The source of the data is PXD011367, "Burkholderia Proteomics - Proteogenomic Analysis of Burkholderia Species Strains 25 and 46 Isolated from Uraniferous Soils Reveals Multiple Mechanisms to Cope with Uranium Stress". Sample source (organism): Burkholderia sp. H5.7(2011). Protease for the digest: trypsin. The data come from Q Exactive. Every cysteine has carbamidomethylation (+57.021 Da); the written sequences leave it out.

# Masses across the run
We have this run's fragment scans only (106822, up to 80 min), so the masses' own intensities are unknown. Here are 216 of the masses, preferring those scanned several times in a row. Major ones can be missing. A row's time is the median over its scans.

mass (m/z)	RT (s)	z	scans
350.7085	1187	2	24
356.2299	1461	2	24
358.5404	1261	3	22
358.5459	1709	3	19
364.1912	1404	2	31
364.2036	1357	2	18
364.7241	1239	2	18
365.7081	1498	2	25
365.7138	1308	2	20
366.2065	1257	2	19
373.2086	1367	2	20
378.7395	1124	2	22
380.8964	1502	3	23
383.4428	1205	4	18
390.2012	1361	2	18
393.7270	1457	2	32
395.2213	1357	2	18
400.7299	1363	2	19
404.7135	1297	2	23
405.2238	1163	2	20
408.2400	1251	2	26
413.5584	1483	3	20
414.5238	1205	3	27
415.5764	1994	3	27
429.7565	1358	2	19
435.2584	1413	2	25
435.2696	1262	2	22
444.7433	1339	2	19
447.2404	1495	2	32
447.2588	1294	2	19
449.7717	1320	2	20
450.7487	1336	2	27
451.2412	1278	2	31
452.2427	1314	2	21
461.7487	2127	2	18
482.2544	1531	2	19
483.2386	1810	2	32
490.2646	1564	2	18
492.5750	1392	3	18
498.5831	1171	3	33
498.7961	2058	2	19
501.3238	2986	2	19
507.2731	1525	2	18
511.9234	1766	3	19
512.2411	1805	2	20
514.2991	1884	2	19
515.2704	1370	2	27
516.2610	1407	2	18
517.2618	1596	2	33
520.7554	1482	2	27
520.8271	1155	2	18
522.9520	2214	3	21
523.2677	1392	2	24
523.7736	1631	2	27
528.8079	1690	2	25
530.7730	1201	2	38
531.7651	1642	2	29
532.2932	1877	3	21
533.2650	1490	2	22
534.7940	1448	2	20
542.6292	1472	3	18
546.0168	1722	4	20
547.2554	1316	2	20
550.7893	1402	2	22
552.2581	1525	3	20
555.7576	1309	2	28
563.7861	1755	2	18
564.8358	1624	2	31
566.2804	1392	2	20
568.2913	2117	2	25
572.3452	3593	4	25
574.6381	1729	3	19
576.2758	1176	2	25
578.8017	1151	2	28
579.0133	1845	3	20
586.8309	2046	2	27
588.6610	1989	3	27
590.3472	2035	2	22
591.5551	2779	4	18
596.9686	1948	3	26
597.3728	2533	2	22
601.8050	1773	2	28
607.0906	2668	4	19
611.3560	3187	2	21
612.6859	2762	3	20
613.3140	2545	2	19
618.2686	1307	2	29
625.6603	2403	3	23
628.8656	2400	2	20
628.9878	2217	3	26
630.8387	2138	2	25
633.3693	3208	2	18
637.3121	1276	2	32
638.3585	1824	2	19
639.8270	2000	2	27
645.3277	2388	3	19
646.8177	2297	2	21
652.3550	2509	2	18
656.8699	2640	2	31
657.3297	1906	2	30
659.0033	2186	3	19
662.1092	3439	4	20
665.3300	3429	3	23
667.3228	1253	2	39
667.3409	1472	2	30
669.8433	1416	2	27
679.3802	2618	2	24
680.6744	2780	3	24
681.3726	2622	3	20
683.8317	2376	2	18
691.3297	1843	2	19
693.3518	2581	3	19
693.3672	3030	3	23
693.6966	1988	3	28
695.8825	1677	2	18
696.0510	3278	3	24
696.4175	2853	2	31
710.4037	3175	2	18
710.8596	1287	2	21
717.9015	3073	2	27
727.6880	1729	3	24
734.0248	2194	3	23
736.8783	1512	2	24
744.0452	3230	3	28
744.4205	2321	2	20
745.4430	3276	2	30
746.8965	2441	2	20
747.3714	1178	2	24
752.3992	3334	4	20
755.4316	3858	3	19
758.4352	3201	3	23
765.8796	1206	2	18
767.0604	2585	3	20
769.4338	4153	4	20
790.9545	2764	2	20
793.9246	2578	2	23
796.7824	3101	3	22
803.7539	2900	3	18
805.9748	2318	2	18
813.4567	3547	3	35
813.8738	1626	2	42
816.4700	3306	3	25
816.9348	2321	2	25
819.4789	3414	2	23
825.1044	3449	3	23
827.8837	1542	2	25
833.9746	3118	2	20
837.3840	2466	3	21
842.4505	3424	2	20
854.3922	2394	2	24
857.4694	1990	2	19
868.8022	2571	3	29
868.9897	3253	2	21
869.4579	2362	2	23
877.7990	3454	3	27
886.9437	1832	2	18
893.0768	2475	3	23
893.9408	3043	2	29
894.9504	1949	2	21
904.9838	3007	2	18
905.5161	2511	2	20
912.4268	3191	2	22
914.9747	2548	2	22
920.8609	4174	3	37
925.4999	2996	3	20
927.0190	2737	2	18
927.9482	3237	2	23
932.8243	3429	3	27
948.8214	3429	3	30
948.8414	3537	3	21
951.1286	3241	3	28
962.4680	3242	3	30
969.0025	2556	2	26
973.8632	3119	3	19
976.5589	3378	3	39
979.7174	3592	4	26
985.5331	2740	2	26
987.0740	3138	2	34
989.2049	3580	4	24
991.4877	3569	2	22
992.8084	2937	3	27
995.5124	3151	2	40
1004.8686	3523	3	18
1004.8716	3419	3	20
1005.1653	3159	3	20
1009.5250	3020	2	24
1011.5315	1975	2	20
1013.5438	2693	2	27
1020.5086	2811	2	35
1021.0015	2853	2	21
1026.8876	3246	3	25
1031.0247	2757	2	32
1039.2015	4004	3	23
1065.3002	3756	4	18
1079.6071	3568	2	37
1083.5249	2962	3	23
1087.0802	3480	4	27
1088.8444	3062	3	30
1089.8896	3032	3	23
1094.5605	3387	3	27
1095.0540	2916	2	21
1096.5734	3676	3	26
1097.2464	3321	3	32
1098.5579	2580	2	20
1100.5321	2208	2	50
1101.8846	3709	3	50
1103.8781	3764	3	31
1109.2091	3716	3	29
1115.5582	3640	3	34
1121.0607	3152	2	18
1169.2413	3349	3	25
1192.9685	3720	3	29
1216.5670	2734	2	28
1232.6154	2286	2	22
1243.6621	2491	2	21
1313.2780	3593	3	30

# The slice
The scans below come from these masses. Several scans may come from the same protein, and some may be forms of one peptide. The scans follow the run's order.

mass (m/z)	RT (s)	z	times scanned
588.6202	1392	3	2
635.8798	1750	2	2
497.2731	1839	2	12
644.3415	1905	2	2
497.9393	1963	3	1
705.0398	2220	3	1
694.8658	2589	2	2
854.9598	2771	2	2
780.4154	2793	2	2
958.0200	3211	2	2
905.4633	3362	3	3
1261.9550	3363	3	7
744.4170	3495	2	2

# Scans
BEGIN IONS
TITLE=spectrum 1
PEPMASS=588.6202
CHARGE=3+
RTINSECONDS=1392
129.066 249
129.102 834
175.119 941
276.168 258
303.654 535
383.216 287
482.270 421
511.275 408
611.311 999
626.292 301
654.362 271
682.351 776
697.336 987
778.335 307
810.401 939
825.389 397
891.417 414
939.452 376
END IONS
Peak annotations: 175.119 y1; 383.216 y3; 511.275 y4; 626.292 y5; 697.336 y6; 825.389 y7; 482.270 b4; 611.311 b5; 682.351 b6; 810.401 b7; 939.452 b8
Interpretation: DRPIEAQEQADQAHR
Estimated probability: 99%
Next best: none close

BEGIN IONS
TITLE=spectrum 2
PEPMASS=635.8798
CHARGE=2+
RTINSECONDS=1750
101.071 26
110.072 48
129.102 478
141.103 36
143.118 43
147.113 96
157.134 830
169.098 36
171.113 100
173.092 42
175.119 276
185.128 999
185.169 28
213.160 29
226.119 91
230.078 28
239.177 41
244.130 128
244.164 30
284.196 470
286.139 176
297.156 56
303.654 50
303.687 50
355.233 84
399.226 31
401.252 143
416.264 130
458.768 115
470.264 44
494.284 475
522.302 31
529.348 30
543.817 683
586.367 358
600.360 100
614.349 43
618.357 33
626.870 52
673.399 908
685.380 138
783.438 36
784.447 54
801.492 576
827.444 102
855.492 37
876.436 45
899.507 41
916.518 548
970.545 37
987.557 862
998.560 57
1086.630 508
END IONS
Peak annotations: 175.119 y1; 416.264 y3; 529.348 y4; 586.367 y5; 673.399 y6; 801.492 y7; 401.252 y7++; 916.518 y8; 458.768 y8++; 987.557 y9; 494.284 y9++; 1086.630 y10; 543.817 y10++; 600.360 y11++; 185.128 b2; 284.196 b3; 355.233 b4; 470.264 b5; 685.380 b7; 855.492 b9; 899.507 y8-NH3; 970.545 y9-NH3; 157.134 a2; 626.870 precursor-H2O++; 143.118 internal VA-CO; 171.113 internal VA; 213.160 internal IV; 244.130 internal DK; 286.139 internal VAD; 399.226 internal IVAD; 101.071 Imm-Q
Interpretation: AIVADKSGILQR
Estimated probability: 99%
Next best: none close

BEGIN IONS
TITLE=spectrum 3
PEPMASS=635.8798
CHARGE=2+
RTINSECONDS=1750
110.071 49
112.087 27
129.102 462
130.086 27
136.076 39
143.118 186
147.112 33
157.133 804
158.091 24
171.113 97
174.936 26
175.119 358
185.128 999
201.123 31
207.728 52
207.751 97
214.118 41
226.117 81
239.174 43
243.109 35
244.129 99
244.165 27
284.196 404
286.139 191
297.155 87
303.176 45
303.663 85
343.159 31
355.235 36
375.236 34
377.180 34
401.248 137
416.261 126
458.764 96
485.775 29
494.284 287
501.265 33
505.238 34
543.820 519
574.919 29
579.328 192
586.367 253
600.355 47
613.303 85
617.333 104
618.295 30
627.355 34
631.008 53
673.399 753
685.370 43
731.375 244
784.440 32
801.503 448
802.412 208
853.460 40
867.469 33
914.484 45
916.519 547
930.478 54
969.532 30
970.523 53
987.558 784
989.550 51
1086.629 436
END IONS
The same precursor as scan 2 and at about the same time. Shared peaks include that scan's y7++, y8, y8++, y9, y9++, y10, y10++ and y11++.
Peak annotations: 175.119 y1; 303.176 y2; 416.261 y3; 586.367 y5; 673.399 y6; 801.503 y7; 401.248 y7++; 916.519 y8; 458.764 y8++; 987.558 y9; 494.284 y9++; 1086.629 y10; 543.820 y10++; 600.355 y11++; 185.128 b2; 284.196 b3; 355.235 b4; 158.091 y1-NH3; 970.523 y9-NH3; 485.775 y9-NH3++; 157.133 a2; 143.118 internal VA-CO; 171.113 internal VA; 244.129 internal DK; 286.139 internal VAD; 112.087 Imm-R-NH3
Interpretation: AIVADKSGILQR
Estimated probability: 99%
Next best: none close

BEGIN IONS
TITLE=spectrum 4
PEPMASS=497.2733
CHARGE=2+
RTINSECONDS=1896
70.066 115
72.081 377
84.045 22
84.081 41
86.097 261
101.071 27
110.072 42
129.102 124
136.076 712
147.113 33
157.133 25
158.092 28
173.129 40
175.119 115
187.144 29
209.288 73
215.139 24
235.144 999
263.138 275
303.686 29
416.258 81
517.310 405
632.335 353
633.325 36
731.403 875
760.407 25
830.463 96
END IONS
Peak annotations: 175.119 y1; 416.258 y4; 517.310 y5; 632.335 y6; 731.403 y7; 830.463 y8; 263.138 b2; 158.092 y1-NH3; 235.144 a2; 72.081 Imm-V; 86.097 Imm-L/I; 136.076 Imm-Y
Interpretation: YVVDTGLAR
Estimated probability: 99%
Next best: none close

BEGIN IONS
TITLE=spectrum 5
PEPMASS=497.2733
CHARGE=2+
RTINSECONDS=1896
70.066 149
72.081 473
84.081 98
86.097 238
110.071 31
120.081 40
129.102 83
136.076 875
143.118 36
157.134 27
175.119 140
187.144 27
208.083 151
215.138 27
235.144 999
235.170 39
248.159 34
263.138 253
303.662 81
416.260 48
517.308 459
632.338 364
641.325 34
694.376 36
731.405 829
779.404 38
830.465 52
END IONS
The same precursor as scan 4 and at about the same time. The peaks in common include that scan's b2, y1, y4, y5, y6, y7 and y8.
Peak annotations: 175.119 y1; 416.260 y4; 517.308 y5; 632.338 y6; 731.405 y7; 830.465 y8; 263.138 b2; 235.144 a2; 72.081 Imm-V; 86.097 Imm-L/I; 136.076 Imm-Y
Interpretation: YVVDTGLAR
Estimated probability: 99%
Next best: none close

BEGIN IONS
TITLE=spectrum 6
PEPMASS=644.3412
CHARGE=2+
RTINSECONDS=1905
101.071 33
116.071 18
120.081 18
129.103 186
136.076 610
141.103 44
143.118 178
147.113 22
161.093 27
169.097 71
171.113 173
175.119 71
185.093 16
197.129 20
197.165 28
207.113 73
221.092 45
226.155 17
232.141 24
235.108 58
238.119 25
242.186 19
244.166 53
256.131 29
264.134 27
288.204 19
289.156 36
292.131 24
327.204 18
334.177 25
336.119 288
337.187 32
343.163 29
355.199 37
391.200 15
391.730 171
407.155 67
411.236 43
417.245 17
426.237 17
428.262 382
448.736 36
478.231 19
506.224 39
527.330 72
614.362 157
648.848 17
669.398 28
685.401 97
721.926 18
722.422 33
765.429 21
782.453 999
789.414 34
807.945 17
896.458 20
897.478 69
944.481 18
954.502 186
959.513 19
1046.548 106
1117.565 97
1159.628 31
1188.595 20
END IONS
Peak annotations: 175.119 y1; 232.141 y2; 428.262 y4; 527.330 y5; 614.362 y6; 685.401 y7; 782.453 y8; 391.730 y8++; 897.478 y9; 954.502 y10; 1117.565 y11; 1188.595 y12; 171.113 b2; 334.177 b3; 391.200 b4; 506.224 b5; 411.236 y4-NH3; 765.429 y8-NH3; 143.118 a2; 478.231 a5; 141.103 internal PA-CO; 169.097 internal PA; 197.129 internal VP; 207.113 internal AY-CO; 221.092 internal YG; 235.108 internal AY; 238.119 internal PAS-H2O; 256.131 internal PAS; 292.131 internal AYG; 336.119 internal YGD; 355.199 internal PASV; 407.155 internal AYGD; 136.076 Imm-Y
Interpretation: VAYGDPASVPVGR
Estimated probability: 99%
Next best: none close

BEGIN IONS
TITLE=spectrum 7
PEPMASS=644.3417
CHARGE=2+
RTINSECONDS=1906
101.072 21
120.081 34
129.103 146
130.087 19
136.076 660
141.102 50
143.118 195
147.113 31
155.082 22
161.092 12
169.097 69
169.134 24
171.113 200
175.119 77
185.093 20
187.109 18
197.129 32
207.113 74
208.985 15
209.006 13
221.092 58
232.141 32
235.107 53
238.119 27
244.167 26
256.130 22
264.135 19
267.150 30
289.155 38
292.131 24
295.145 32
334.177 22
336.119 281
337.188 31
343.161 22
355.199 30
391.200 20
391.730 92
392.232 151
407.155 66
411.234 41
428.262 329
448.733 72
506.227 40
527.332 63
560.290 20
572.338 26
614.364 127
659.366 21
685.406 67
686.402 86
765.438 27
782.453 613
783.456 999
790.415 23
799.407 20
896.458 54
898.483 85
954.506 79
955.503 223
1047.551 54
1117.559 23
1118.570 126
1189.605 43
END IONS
The same precursor as scan 6 and at about the same time. The peaks in common include that scan's y4, y5, y6, y7, y8, y8++, y10 and y11.
Peak annotations: 175.119 y1; 232.141 y2; 428.262 y4; 527.332 y5; 614.364 y6; 685.406 y7; 782.453 y8; 391.730 y8++; 954.506 y10; 1117.559 y11; 171.113 b2; 334.177 b3; 391.200 b4; 506.227 b5; 411.234 y4-NH3; 143.118 a2; 141.102 internal PA-CO; 169.097 internal PA; 169.134 internal VP-CO; 187.109 internal SV; 197.129 internal VP; 207.113 internal AY-CO; 221.092 internal YG; 235.107 internal AY; 238.119 internal PAS-H2O; 256.130 internal PAS; 292.131 internal AYG; 336.119 internal YGD; 355.199 internal PASV; 407.155 internal AYGD; 136.076 Imm-Y
Interpretation: VAYGDPASVPVGR
Estimated probability: 99%
Next best: none close

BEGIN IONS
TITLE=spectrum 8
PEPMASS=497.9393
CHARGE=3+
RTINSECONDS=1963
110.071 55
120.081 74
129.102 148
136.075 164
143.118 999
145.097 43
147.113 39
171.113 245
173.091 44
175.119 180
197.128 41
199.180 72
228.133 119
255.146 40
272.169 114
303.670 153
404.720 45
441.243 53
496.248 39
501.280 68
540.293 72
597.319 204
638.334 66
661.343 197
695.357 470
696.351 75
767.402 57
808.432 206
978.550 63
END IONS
Peak annotations: 175.119 y1; 272.169 y2; 501.280 y4; 638.334 y5; 695.357 y6; 808.432 y7; 404.720 y7++; 978.550 y9; 540.293 y10++; 597.319 y12++; 661.343 y14++; 171.113 b2; 228.133 b3; 255.146 y2-NH3; 496.248 b7-H2O; 143.118 a2; 110.071 Imm-H
Interpretation: GLGAGGTGLIGHTQPR
Estimated probability: 99%
Next best: none close

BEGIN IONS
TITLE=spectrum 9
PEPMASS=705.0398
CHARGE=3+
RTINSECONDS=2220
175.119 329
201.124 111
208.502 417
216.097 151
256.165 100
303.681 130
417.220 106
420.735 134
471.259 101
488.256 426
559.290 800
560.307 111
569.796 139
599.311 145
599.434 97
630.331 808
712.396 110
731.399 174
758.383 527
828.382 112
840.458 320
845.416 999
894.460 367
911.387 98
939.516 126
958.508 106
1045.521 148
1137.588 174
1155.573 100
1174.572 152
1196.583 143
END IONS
Peak annotations: 175.119 y1; 417.220 y3; 488.256 y4; 559.290 y5; 630.331 y6; 758.383 y7; 845.416 y8; 958.508 y9; 1045.521 y10; 1174.572 y11; 471.259 b4; 599.311 b5; 712.396 b6; 840.458 b7; 420.735 b7++; 939.516 b8; 828.382 y8-NH3; 1137.588 b10-H2O; 569.796 b10-NH3++; 201.124 internal SI; 216.097 internal SQ
Interpretation: NKVEQLQVESISQAAANQR
Estimated probability: 99%
Next best: none close

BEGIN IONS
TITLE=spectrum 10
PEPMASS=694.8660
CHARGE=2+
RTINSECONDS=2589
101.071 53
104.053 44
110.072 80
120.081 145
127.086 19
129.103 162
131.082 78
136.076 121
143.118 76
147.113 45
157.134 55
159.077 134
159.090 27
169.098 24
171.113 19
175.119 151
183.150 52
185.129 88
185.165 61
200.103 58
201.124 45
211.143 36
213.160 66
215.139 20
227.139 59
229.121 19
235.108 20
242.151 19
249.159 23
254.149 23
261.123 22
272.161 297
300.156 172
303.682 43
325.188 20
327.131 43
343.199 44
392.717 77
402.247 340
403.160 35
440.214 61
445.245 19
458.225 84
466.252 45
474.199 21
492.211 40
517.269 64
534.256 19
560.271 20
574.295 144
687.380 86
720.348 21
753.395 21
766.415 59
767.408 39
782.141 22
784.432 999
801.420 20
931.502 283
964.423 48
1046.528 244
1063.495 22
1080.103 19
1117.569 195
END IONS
Peak annotations: 175.119 y1; 402.247 y4; 517.269 y5; 574.295 y6; 687.380 y7; 784.432 y8; 392.717 y8++; 931.502 y9; 466.252 y9++; 1046.528 y10; 1117.569 y11; 159.077 b2; 272.161 b3; 343.199 b4; 458.225 b5; 767.408 y8-NH3; 254.149 b3-H2O; 325.188 b4-H2O; 440.214 b5-H2O; 131.082 a2; 143.118 internal LG-CO; 157.134 internal AL-CO; 171.113 internal LG; 183.150 internal PL-CO; 185.129 internal AL; 211.143 internal PL; 300.156 internal LAD; 120.081 Imm-F
Interpretation: SALADFPLGN(deam)GAVR
Estimated probability: 99%
Next best: none close

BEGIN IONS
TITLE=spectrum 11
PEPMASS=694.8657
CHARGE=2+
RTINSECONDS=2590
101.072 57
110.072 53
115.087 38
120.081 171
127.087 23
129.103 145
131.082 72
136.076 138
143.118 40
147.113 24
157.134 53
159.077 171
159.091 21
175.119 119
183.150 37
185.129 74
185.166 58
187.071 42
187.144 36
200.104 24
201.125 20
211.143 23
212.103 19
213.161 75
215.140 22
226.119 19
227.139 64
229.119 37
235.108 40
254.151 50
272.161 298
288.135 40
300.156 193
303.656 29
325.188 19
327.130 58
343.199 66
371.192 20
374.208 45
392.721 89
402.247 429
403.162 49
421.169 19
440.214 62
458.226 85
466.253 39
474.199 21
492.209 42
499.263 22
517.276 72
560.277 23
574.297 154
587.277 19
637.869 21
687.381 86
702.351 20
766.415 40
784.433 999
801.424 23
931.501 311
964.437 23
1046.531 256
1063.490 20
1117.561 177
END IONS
Same precursor as scan 10 and at about the same time. Recurring here: that scan's y6, y7, y8, y8++, y9, y9++, y10 and y11.
Peak annotations: 175.119 y1; 402.247 y4; 517.276 y5; 574.297 y6; 687.381 y7; 784.433 y8; 392.721 y8++; 931.501 y9; 466.253 y9++; 1046.531 y10; 1117.561 y11; 159.077 b2; 272.161 b3; 343.199 b4; 458.226 b5; 702.351 b7; 254.151 b3-H2O; 325.188 b4-H2O; 440.214 b5-H2O; 131.082 a2; 157.134 internal AL-CO; 183.150 internal PL-CO; 185.129 internal AL; 187.071 internal AD; 211.143 internal PL; 300.156 internal LAD; 371.192 internal ALAD; 120.081 Imm-F
Interpretation: SALADFPLGN(deam)GAVR
Estimated probability: 99%
Next best: none close

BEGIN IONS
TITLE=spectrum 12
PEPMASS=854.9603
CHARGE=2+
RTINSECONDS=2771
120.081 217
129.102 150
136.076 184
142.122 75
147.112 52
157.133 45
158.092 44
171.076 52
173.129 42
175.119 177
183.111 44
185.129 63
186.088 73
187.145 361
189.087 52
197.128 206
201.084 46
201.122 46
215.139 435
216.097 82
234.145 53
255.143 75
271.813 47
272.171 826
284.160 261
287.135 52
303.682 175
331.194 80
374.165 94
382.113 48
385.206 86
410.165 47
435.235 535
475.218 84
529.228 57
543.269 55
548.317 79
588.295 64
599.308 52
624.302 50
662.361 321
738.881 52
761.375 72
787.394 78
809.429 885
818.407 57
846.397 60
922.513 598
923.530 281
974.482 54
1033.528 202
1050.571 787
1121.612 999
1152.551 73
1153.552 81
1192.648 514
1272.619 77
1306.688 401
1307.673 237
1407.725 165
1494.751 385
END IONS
Peak annotations: 175.119 y1; 272.171 y2; 435.235 y3; 548.317 y4; 662.361 y5; 809.429 y6; 922.513 y7; 1050.571 y8; 1121.612 y9; 1192.648 y10; 1306.688 y11; 1407.725 y12; 215.139 b2; 588.295 b6; 787.394 b8; 158.092 y1-NH3; 255.143 y2-NH3; 738.881 y13-H2O++; 197.128 b2-H2O; 284.160 b3-H2O; 385.206 b4-H2O; 187.145 a2; 171.076 internal TS-H2O; 186.088 internal NA; 189.087 internal TS; 216.097 internal TN; 287.135 internal TNA; 374.165 internal STNA; 120.081 Imm-F; 136.076 Imm-Y
Interpretation: ITSTNAAQIFNLYPR
Estimated probability: 99%
Next best: none close

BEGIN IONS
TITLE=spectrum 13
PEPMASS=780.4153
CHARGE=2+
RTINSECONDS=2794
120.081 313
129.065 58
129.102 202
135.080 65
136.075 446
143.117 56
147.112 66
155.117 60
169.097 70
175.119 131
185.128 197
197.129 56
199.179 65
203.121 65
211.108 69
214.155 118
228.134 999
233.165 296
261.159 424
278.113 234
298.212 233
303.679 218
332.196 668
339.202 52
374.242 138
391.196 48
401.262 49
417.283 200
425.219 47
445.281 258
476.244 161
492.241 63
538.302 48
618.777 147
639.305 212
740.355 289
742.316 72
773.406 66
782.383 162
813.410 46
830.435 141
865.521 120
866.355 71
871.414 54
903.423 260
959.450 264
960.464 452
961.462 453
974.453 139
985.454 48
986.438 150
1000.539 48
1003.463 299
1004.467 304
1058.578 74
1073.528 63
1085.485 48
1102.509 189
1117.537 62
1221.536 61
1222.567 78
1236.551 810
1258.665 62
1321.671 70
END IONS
Peak annotations: none
Interpretation: no reliable match

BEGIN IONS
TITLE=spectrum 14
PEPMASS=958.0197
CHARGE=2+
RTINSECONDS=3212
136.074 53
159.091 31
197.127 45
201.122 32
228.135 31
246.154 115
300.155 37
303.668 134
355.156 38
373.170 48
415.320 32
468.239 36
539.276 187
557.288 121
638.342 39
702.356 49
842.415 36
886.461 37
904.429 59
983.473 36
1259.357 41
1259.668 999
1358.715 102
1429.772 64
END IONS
Peak annotations: 246.154 y2; 702.356 y6; 886.461 y8; 1259.668 y11; 1429.772 y13; 373.170 b4; 557.288 b6; 355.156 b4-H2O; 468.239 b5-H2O; 539.276 b6-H2O; 638.342 b7-H2O; 197.127 internal VP; 201.122 internal VT; 228.135 internal LN; 136.074 Imm-Y
Interpretation: DGVTLAVPLYALNQVDAR
Estimated probability: 90%
Next best: none close

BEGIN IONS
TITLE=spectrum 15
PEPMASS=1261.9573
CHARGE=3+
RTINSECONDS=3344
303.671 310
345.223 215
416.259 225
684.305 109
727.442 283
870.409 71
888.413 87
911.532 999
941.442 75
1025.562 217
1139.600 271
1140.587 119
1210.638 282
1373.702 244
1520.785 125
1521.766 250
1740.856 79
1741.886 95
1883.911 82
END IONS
Peak annotations: none
Interpretation: unknown

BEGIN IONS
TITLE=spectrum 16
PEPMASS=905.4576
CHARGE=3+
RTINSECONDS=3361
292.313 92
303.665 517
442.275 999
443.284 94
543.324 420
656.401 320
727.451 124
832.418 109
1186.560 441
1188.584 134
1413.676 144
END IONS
Peak annotations: 442.275 y4; 543.324 y5; 656.401 y6; 727.451 y7; 1186.560 y11; 1413.676 y14; 832.418 b8; 1188.584 b11
Interpretation: AIADGYQLLNELGAVDDDNALTPLGR
Estimated probability: 90%
Next best: none close

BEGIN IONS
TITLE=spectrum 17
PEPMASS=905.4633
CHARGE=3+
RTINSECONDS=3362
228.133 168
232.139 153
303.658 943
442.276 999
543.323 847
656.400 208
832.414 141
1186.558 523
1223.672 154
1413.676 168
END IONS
The same precursor as scan 16 and at about the same time. Shared peaks include that scan's b8, y4, y5, y6, y11 and y14.
Peak annotations: 232.139 y2; 442.276 y4; 543.323 y5; 656.400 y6; 1186.558 y11; 1413.676 y14; 832.414 b8; 228.133 internal LN
Interpretation: AIADGYQLLNELGAVDDDNALTPLGR
Estimated probability: 90%
Next best: none close

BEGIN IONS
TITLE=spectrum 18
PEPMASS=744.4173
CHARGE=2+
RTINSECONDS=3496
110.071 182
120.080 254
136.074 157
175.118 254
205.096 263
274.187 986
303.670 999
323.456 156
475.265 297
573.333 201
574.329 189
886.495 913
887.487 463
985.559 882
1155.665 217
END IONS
Peak annotations: 175.118 y1; 274.187 y2; 573.333 y5; 886.495 y8; 985.559 y9; 1155.665 y11; 205.096 b2; 120.080 Imm-F
Interpretation: FGAGGLVEALIADVR
Estimated probability: 99%
Next best: none close

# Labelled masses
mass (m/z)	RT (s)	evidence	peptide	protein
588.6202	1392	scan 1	DRPIEAQEQADQAHR	ATP-dependent helicase HrpA (A0AAE8NK69)
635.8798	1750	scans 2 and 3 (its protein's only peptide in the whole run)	AIVADKSGILQR	Gp31 (A0ABD4DZM9) (rests on one peptide)
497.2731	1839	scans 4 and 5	YVVDTGLAR	ATP-dependent helicase HrpA (A0AAE8NK69)
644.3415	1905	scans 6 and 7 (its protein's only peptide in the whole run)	VAYGDPASVPVGR	a variant or close relative of Molybdate ABC transporter substrate-binding protein (A0ABD6Q228) (rests on one peptide)
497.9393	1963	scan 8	GLGAGGTGLIGHTQPR	ATP-dependent helicase HrpA (A0AAE8NK69)
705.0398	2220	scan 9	NKVEQLQVESISQAAANQR	ATP-dependent helicase HrpA (A0AAE8NK69)
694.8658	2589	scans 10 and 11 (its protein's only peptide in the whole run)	SALADFPLGN(deam)GAVR	DUF4136 domain-containing protein (A0AAW3NMG7) (rests on one peptide)
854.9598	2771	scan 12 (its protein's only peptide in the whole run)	ITSTNAAQIFNLYPR	hydA (rests on one peptide)
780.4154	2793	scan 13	unlabelled	-
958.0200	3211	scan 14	DGVTLAVPLYALNQVDAR	ATP-dependent helicase HrpA (A0AAE8NK69)
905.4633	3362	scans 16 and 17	AIADGYQLLNELGAVDDDNALTPLGR	ATP-dependent helicase HrpA (A0AAE8NK69)
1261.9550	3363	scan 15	unlabelled	-
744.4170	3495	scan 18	FGAGGLVEALIADVR	ATP-dependent helicase HrpA (A0AAE8NK69)

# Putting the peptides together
- Scans 1, 4, 5, 8, 9, 14, 16, 17 and 18: 7 peptides of ATP-dependent helicase HrpA (NCTC10661_06035, A0AAE8NK69, Burkholderia cepacia). These scans cover residues 146-161, 414-422, 430-448, 513-538, 579-593, 926-943 and 991-1005 of its 1402 residues.